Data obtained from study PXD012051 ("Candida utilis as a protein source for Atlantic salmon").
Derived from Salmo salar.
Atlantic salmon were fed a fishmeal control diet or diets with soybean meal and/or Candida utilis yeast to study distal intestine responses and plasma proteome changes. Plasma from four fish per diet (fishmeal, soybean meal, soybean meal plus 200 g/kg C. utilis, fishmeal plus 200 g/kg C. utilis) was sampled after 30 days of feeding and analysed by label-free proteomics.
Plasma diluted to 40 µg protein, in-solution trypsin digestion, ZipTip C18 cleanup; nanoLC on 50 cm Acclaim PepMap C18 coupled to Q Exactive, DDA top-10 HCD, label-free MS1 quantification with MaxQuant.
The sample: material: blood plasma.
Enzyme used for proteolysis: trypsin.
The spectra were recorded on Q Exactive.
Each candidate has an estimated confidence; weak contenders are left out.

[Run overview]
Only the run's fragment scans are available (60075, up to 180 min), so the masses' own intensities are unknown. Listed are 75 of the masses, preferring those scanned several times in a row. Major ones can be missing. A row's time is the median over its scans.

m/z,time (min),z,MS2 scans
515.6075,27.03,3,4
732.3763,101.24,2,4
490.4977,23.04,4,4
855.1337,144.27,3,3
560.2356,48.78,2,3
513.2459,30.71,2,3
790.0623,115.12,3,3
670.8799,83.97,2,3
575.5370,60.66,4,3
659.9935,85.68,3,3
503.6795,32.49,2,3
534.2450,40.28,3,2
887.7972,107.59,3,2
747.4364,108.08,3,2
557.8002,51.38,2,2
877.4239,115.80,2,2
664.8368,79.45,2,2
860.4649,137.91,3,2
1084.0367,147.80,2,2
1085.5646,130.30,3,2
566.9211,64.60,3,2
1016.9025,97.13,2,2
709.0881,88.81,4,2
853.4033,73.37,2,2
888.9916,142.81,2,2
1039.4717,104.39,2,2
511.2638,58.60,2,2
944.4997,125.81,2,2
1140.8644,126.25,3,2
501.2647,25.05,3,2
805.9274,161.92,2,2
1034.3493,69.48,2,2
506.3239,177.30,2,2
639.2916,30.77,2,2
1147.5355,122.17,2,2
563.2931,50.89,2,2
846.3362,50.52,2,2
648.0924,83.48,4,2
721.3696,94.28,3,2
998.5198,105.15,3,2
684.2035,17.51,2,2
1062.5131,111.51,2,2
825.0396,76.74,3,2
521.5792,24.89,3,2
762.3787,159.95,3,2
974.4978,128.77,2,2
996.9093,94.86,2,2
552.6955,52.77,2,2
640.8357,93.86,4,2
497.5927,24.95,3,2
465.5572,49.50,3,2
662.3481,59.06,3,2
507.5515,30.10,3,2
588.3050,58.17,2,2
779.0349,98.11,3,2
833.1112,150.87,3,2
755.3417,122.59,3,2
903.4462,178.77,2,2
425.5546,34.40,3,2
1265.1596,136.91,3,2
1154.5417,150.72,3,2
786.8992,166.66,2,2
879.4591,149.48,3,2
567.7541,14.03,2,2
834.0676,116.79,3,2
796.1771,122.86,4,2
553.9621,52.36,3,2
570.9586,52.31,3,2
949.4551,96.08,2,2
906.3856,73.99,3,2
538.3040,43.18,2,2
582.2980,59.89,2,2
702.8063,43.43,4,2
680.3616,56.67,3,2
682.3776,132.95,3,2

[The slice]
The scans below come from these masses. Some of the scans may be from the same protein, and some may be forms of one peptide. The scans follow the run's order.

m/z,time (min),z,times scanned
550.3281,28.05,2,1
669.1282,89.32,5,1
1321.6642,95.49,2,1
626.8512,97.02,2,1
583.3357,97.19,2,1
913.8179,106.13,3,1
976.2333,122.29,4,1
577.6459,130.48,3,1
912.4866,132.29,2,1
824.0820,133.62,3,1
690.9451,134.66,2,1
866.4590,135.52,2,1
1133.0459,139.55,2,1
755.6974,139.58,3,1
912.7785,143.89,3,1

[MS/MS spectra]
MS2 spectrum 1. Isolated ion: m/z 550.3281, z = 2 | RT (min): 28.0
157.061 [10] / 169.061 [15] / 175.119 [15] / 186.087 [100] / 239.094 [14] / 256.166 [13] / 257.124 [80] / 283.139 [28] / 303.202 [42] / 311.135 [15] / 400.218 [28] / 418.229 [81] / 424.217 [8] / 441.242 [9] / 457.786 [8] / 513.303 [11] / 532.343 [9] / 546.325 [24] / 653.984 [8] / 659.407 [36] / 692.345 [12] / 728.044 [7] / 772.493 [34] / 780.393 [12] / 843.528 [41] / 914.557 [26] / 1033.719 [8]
Identified fragments: y3+ +GVK 303.202; y4+ +N(deam) 418.229; y5+ +K 546.325; y6+ +L 659.407; y7+ +L 772.493; y8+ +A 843.528; y9+ +A 914.557; y9++ 457.786; b2+ +AN 186.087; b3+ +A 257.124; b5+ +AL 441.242; y4-H2O+ 400.218; b2-NH3+ 169.061; b4-NH3+ 311.135; b5-NH3+ 424.217; int. AAL 256.166
Leading candidate: ANAALLKN(deam)GVK
Match probability: 99%

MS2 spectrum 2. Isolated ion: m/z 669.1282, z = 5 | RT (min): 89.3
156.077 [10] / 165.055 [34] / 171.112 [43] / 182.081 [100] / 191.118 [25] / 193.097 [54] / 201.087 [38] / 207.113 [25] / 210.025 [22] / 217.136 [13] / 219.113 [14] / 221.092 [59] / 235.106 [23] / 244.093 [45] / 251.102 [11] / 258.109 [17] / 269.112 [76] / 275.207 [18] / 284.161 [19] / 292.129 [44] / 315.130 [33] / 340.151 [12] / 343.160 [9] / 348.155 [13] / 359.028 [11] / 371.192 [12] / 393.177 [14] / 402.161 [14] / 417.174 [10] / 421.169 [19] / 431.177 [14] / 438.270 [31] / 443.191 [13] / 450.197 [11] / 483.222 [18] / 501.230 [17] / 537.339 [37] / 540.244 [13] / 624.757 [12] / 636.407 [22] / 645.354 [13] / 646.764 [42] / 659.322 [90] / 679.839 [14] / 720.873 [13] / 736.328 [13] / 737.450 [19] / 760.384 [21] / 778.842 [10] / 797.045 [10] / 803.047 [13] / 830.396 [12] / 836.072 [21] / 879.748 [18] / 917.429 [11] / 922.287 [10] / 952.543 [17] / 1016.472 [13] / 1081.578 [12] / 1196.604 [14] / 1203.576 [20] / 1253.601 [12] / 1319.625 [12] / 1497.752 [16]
Identified fragments: y2+ +KK 275.207; y3+ +Y 438.270; y4+ +V 537.339; y5+ +V 636.407; y6+ +T 737.450; y8+ +NT 952.543; y9+ +E 1081.578; y10+ +D 1196.604; y12++ +PF 720.873; y13+ +G 1497.752; y20++ 1203.576; b2+ +VA 171.112
Leading candidate: VAFSTSLMVNDEHYHLGPFDENTTVVYKK
Match probability: 90%

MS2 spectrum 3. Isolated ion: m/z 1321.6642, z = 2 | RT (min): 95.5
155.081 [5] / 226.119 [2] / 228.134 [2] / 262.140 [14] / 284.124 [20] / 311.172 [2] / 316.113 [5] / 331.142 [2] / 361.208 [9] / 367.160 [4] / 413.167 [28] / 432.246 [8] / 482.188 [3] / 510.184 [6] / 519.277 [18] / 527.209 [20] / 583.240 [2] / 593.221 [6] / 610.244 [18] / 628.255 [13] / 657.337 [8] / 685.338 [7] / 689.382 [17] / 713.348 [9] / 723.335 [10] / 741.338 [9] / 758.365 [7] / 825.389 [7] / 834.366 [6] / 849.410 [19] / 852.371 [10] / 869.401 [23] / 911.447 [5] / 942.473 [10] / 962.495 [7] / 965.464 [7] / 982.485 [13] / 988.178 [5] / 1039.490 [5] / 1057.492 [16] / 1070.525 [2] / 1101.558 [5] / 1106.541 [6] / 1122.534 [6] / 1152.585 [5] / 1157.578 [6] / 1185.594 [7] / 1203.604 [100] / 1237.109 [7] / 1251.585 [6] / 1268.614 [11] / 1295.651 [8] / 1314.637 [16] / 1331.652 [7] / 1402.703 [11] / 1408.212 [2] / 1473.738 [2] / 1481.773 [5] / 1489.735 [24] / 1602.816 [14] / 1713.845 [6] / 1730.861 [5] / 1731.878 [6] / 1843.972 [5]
Identified fragments: no assignments
Leading candidate: not identified

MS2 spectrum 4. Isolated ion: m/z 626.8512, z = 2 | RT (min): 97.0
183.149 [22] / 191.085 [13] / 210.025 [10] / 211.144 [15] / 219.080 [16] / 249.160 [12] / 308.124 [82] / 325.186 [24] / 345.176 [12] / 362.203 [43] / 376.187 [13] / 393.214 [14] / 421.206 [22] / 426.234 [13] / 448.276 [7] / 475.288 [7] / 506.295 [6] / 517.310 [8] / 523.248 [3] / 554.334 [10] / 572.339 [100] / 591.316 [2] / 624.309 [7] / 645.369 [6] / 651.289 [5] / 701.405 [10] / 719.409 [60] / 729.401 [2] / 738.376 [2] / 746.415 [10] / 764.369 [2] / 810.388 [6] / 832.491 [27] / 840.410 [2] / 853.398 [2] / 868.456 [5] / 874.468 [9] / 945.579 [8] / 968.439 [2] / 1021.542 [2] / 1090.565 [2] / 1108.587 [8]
Identified fragments: y3+ +NTK 362.203; y4+ +I 475.288; y5+ +P 572.339; y6+ +F 719.409; y7+ +L 832.491; y8+ +L 945.579; b3+ +SGY 308.124; b4+ +L 421.206; y3-NH3+ 345.176; y5-H2O+ 554.334; a4+ 393.214; int. PI-CO 183.149; int. PI 211.144; int. PIN 325.186; int. PINT 426.234
Leading candidate: SGYLLFPINTK
Match probability: 99%

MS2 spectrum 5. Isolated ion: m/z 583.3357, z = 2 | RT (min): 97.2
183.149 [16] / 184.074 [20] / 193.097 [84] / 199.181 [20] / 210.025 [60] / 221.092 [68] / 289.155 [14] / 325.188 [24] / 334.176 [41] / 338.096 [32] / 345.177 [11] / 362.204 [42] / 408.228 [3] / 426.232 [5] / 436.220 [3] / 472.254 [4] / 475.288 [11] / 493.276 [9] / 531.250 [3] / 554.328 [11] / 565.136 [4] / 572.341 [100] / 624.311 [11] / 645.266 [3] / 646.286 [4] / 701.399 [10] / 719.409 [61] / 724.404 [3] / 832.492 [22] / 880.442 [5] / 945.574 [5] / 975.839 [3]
Compared with scan 4, the neutral mass is about 87.03 Da lighter. Recurring here: that scan's y3+, y4+, y5+, y6+, y7+ and y8+. Moved by the same mass: scan 4's b3+ to 221.092 (b2+ here), b4+ to 334.176 (b3+ here).
Identified fragments: y3+ +NTK 362.204; y4+ +I 475.288; y5+ +P 572.341; y6+ +F 719.409; y7+ +L 832.492; y8+ +L 945.574; b2+ +GY 221.092; b3+ +L 334.176; y3-NH3+ 345.177; y5-H2O+ 554.328; y6-H2O+ 701.399; a2+ 193.097; int. PIN 325.188; int. PINT 426.232; int. FPIN 472.254
Leading candidate: GYLLFPINTK
Match probability: 99%

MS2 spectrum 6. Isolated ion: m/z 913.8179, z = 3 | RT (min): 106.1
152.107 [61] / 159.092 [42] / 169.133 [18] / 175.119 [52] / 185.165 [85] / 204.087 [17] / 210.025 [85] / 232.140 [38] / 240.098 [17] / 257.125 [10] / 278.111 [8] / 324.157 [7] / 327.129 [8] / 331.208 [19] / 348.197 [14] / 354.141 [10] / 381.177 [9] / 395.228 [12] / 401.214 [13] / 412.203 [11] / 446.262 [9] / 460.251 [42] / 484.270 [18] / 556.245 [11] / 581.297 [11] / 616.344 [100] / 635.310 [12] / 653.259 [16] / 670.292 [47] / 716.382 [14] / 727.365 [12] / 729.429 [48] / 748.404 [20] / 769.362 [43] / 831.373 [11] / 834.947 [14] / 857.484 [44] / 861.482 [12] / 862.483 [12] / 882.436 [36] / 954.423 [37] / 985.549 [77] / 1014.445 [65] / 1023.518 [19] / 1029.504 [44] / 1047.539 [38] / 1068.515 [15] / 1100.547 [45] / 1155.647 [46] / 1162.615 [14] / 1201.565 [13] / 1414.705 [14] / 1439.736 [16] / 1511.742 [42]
Identified fragments: y1+ +R 175.119; y2+ +G 232.140; y3+ +V 331.208; y4+ +E 460.251; y6+ +GV 616.344; y7+ +L 729.429; y8+ +Q 857.484; y9+ +Q 985.549; y11+ +GI 1155.647; b4+ 401.214; b6+ +SF 635.310; b7+ +L 748.404; b8+ +L 861.482; b13++ 727.365; y9-H2O++ 484.270; b8+ 13C 862.483
Leading candidate: KGSQSFLLSVYNEQGIQQLGVEVGR selected as M+3
Match probability: 98%

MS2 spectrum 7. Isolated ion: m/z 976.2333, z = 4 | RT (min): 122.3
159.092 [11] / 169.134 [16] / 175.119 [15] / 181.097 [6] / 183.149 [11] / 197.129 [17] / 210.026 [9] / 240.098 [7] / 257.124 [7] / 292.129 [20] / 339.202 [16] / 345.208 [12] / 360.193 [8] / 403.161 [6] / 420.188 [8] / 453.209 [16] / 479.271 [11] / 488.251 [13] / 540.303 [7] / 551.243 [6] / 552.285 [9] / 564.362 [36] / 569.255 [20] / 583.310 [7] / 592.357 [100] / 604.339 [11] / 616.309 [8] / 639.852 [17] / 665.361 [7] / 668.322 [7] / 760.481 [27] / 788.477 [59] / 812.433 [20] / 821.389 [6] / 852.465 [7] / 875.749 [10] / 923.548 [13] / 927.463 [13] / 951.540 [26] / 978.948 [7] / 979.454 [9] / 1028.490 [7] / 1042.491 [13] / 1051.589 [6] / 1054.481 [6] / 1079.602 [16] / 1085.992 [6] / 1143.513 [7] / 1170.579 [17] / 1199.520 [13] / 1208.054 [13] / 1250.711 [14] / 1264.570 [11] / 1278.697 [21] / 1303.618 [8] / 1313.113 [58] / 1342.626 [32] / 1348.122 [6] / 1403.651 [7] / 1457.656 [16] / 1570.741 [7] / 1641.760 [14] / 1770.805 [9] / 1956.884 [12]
Identified fragments: y1+ +R 175.119; y3+ +YD 453.209; y4+ +V 552.285; y5+ +L 665.361; y6+ +F 812.433; y7+ +D 927.463; y8+ +D 1042.491; y9+ +K 1170.579; y11+ +GD 1342.626; y12+ +D 1457.656; y13+ +L 1570.741; y14+ +A 1641.760; y14++ 821.389; y15+ +E 1770.805; y16+ +W 1956.884; y16++ 978.948; y17++ +V 1028.490; y18++ +D 1085.992; y19++ +D 1143.513; y23++ 1348.122; b5+ 479.271; b6+ +I 592.357; b7++ +P 345.208; b8+ +V 788.477; b9+ +Y 951.540; b10+ +Q 1079.602; b10++ 540.303; b11++ +Q 604.339; b12+ +A 1278.697; b12++ 639.852; y22-H2O++ 1303.618; y24-NH3++ 1403.651; a6+ 564.362; a8+ 760.481; a9+ 923.548; int. PV-CO 169.134; int. PV 197.129; int. QQ 257.124; int. YQ 292.129; int. PLQ 339.202; int. PVY 360.193; int. YQQ 420.188; int. PVYQ 488.251; int. PLQDD 569.255; int. PVYQQ 616.309; int. PLQDDV 668.322; imm W 159.092; y16++ 13C 979.454
Leading candidate: RAPPGIPVYQQAPLQDDVWEALDGDKDDFLVYDR
Match probability: 99%

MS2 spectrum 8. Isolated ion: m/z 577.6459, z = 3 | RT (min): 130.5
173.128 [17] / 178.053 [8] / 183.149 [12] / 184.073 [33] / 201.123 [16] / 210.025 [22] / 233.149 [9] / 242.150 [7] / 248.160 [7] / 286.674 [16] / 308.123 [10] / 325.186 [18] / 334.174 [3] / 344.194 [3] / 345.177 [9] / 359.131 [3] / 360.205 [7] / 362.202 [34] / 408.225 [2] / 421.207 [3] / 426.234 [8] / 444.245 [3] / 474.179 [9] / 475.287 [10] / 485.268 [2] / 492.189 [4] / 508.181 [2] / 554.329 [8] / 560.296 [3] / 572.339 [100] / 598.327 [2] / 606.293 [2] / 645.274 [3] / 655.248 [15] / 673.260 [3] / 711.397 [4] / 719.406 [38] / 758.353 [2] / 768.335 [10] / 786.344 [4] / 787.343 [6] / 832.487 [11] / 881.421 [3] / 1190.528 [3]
Against scan 4, the neutral mass is about 478.23 Da heavier. Shared peaks include that scan's y3+, y4+, y5+, y6+ and y7+. Moved by the same mass: that scan's b3+ to 786.344 (b7+ here).
Identified fragments: y2+ +TK 248.160; y3+ +N 362.202; y4+ +I 475.287; y5+ +P 572.339; y5++ 286.674; y6+ +F 719.406; y6++ 360.205; y7+ +L 832.487; b2+ +IS 201.123; b7+ 786.344; y3-H2O+ 344.194; y3-NH3+ 345.177; y5-H2O+ 554.329; b7-H2O+ 768.335; b8-H2O+ 881.421; a2+ 173.128; a7+ 758.353; int. SGY 308.123; int. PIN 325.186; int. GYL 334.174; int. SGYL 421.207; int. PINT 426.234
Leading candidate: ISMFSGYLLFPINTK
Match probability: 99%

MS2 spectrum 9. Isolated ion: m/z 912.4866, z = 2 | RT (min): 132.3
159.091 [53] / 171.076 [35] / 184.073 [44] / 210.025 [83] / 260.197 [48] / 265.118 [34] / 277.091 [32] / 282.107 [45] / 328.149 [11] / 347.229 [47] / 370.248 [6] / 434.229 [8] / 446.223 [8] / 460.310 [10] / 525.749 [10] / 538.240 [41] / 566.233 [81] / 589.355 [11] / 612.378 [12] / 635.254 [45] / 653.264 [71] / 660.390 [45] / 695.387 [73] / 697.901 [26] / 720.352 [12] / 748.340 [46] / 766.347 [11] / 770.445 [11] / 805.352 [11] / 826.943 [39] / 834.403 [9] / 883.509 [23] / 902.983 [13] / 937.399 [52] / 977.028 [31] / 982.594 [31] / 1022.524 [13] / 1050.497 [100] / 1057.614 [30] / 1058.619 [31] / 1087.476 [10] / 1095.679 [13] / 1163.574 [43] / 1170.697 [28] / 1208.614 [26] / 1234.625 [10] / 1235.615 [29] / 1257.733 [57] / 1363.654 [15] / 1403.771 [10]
Identified fragments: no assignments
Leading candidate: no peptide assigned

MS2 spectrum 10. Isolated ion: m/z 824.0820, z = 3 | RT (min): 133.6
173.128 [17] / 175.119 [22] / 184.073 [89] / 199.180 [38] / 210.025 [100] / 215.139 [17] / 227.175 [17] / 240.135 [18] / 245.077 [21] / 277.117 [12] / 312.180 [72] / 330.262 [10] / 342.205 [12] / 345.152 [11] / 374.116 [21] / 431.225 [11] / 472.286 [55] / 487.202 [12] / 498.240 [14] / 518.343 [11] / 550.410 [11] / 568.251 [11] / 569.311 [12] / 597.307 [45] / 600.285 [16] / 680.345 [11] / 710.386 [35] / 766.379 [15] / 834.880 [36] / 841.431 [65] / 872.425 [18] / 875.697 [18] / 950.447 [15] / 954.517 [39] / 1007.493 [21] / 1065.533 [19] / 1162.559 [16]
Identified fragments: y1+ +R 175.119; y2+ +H 312.180; y4+ +AD 498.240; y5+ +V 597.307; y6+ +I 710.386; y7+ +M 841.431; y8+ +L 954.517; b2+ +IL 227.175; b3+ +D 342.205; b5+ +EE 600.285; a2+ 199.180; int. DEE 374.116; int. LDEE 487.202
Leading candidate: ILDEEVFEGDIQQLMIVADHR
Match probability: 99%

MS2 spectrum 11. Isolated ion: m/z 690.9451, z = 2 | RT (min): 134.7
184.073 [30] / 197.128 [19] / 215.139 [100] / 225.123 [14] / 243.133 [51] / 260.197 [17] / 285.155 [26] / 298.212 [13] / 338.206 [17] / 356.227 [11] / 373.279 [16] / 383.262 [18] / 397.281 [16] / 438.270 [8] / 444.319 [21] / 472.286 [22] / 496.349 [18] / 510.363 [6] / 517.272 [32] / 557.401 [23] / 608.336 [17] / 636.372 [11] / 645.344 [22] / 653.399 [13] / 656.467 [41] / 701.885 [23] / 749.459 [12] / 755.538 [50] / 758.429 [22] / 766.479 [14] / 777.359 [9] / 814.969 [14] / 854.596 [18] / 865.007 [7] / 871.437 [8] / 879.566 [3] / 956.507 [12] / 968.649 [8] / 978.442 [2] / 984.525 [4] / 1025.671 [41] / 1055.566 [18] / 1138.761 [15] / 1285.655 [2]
Identified fragments: y2+ +LK 260.197; y3+ +L 373.279; y4+ +A 444.319; y5+ +L 557.401; y6+ +V 656.467; y7+ +V 755.538; y8+ +V 854.596; y9+ +N 968.649; y10+ +G 1025.671; y11+ +L 1138.761; b2+ +EL 243.133; b2-H2O+ 225.123; b3-H2O+ 338.206; b6-H2O+ 608.336; a2+ 215.139; int. LGN 285.155; int. VVV 298.212; int. VVLA 383.262; int. VLAL 397.281
Leading candidate: ELLGNVVVLALLK
Match probability: 99%

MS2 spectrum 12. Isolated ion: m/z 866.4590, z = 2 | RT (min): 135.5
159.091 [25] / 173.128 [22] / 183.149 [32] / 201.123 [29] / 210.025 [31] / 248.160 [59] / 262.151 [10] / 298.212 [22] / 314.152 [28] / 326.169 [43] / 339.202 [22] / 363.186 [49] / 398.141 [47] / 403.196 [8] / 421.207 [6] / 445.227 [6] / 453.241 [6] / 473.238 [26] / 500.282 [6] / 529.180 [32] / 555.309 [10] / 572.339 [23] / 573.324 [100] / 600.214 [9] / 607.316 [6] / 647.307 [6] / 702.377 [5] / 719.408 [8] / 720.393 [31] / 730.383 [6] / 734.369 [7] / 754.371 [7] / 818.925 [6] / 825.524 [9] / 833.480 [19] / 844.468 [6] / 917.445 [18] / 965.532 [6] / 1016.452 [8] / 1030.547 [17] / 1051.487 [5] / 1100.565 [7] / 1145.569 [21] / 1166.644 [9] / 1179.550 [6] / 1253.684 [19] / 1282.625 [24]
Against scan 8, this peptide measures about 0.99 Da heavier. The peaks in common include scan 8's b2+ and y2+. Shifted by that mass: that scan's y3+ to 363.186, y5+ to 573.324, y6+ to 720.393, y7+ to 833.480.
Identified fragments: y2+ +TK 248.160; y3+ +N(deam) 363.186; y5+ +PI 573.324; y6+ +F 720.393; y7+ +L 833.480; y9++ +YL 555.309; y10+ +G 1166.644; y11+ +S 1253.684; b2+ +IS 201.123; y6-H2O+ 702.377; b3-H2O+ 314.152; a2+ 173.128; int. PIN(deam) 326.169; int. SGYL 421.207; int. FPIN(deam) 473.238
Leading candidate: ISMFSGYLLFPIN(deam)TK
Match probability: 99%

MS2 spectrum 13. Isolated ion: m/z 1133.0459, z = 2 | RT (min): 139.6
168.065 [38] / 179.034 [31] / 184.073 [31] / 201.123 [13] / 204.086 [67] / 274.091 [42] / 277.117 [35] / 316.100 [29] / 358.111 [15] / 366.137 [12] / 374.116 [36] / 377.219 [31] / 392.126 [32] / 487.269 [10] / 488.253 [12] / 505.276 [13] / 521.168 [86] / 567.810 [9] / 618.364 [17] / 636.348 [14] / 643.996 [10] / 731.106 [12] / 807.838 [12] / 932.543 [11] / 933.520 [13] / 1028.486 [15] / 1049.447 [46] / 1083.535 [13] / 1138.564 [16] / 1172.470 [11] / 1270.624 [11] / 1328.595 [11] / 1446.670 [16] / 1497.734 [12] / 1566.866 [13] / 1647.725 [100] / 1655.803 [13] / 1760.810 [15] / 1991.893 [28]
Identified fragments: y3+ +MVK 377.219; y4+ +Q 505.276; y5+ +I 618.364; y8+ +LSD 933.520; b3+ +C(pyrocam)TF 392.126; b4+ +E 521.168; b8+ 1049.447; b13+ 1647.725; b14+ +I 1760.810; y4-H2O+ 487.269; y4-NH3+ 488.253; b3-H2O+ 374.116; int. LS 201.123; int. FE 277.117
Leading candidate: C(pyrocam)TFEVWSRPWLSDIQMVK
Match probability: 40%

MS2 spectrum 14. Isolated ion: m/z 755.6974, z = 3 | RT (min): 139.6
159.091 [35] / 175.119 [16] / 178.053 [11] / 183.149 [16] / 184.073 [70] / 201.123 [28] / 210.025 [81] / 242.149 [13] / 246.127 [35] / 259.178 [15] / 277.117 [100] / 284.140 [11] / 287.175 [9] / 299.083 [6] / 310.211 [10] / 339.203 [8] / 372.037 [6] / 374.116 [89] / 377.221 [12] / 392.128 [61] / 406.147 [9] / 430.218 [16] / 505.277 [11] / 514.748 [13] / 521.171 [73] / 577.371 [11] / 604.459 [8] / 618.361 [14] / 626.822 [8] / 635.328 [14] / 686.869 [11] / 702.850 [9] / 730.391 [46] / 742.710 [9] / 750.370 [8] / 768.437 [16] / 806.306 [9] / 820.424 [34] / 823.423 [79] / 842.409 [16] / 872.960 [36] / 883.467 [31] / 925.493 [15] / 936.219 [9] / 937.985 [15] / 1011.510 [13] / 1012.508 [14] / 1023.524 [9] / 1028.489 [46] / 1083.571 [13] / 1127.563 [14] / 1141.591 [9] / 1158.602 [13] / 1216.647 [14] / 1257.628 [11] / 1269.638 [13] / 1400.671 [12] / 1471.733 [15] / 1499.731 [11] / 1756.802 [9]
Identified fragments: y3+ +MVK 377.221; y4+ +Q 505.277; y5+ +I 618.361; y7+ +SD 820.424; y10+ +PWL 1216.647; y11++ +R 686.869; y12++ +S 730.391; y13++ +W 823.423; y14++ +V 872.960; b3+ +C(pyrocam)TF 392.128; b4+ +E 521.171; b6+ +VW 806.306; b3-H2O+ 374.116; int. WSR 430.218; imm W 159.091
Leading candidate: C(pyrocam)TFEVWSRPWLSDIQMVK
Match probability: 70%

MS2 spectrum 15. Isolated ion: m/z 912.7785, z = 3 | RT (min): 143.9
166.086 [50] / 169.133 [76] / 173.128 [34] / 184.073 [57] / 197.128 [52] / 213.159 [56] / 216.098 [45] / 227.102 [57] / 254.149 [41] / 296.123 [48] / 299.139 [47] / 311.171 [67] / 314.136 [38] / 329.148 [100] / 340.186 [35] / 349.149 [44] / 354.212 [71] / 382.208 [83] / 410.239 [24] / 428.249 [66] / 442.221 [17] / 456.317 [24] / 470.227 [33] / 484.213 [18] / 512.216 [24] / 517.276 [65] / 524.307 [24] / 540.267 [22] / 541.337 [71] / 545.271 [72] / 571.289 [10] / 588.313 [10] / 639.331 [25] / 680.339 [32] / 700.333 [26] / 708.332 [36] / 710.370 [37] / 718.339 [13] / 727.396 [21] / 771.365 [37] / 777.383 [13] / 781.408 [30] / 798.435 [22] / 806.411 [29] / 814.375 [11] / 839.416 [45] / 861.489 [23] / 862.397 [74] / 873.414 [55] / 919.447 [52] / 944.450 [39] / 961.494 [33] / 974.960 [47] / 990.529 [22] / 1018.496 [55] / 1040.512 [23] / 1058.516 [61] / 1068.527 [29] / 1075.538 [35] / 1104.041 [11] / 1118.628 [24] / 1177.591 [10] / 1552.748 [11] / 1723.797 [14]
Identified fragments: y1+ +F 166.086; y2+ +Y 329.148; y8+ 873.414; y9+ +A 944.450; b2+ +VI 213.159; b4+ +TN 428.249; b5+ +I 541.337; b7+ +GE 727.396; b8+ +A 798.435; b9+ +Y 961.494; b10+ +N 1075.538; b4-H2O+ 410.239; b5-NH3+ 524.307; b7-NH3+ 710.370; b8-NH3+ 781.408; b10-NH3+ 1058.516; int. PVG 254.149; int. PDT-H2O 296.123; int. PVGG 311.171; int. PDT 314.136; int. AYN 349.149; int. PVGGA 382.208; int. PVGGAY 545.271
Leading candidate: VITNIGEAYNPDTGVFTAPVGGAYYF
Match probability: 90%

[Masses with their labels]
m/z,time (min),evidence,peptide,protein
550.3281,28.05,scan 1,ANAALLKN(deam)GVK,Cerebellin-2 (A0ABM3CYA5)
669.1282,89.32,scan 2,VAFSTSLMVNDEHYHLGPFDENTTVVYKK,Cerebellin-2 (A0ABM3CYA5)
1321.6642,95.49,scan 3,unknown,-
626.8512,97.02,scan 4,SGYLLFPINTK,Cerebellin-2 (A0ABM3CYA5)
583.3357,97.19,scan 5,GYLLFPINTK,Cerebellin-2 (A0ABM3CYA5)
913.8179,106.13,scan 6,KGSQSFLLSVYNEQGIQQLGVEVGR selected as M+3,Collagen alpha-1(XI) chain isoform X1 (A0A1S3LVE9)
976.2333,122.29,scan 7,RAPPGIPVYQQAPLQDDVWEALDGDKDDFLVYDR,selenop2
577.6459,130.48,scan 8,ISMFSGYLLFPINTK,Cerebellin-2 (A0ABM3CYA5)
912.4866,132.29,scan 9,unknown,-
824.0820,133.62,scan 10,ILDEEVFEGDIQQLMIVADHR,a variant or close relative of Collagen alpha-1(XI) chain isoform X1 (A0A1S3LVE9)
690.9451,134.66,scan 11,ELLGNVVVLALLK,selenop2
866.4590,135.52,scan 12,ISMFSGYLLFPIN(deam)TK,Cerebellin-2 (A0ABM3CYA5)
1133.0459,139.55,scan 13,C(pyrocam)TFEVWSRPWLSDIQMVK (only a guess),"CYT, if the peptide is right"
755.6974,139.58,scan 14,C(pyrocam)TFEVWSRPWLSDIQMVK (uncertain),"CYT, if the peptide is right"
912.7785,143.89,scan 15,VITNIGEAYNPDTGVFTAPVGGAYYF,Cerebellin-2 (A0ABM3CYA5)

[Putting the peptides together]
- Scans 1, 2, 4, 5, 8, 12 and 15: 6 peptides of Cerebellin-2 (LOC123727253, A0ABM3CYA5). These scans cover residues 91-145, 157-167 and 215-229 of its 229 residues.
- Scans 6 and 10: 2 peptides of Collagen alpha-1(XI) chain isoform X1 (LOC106568813, A0A1S3LVE9) or of its close relatives.
- Scans 7 and 11: 2 peptides of Selenoprotein Pb (selenop2, A0A1S3LYL7). These scans cover residues 52-64 and 114-147 of its 277 residues.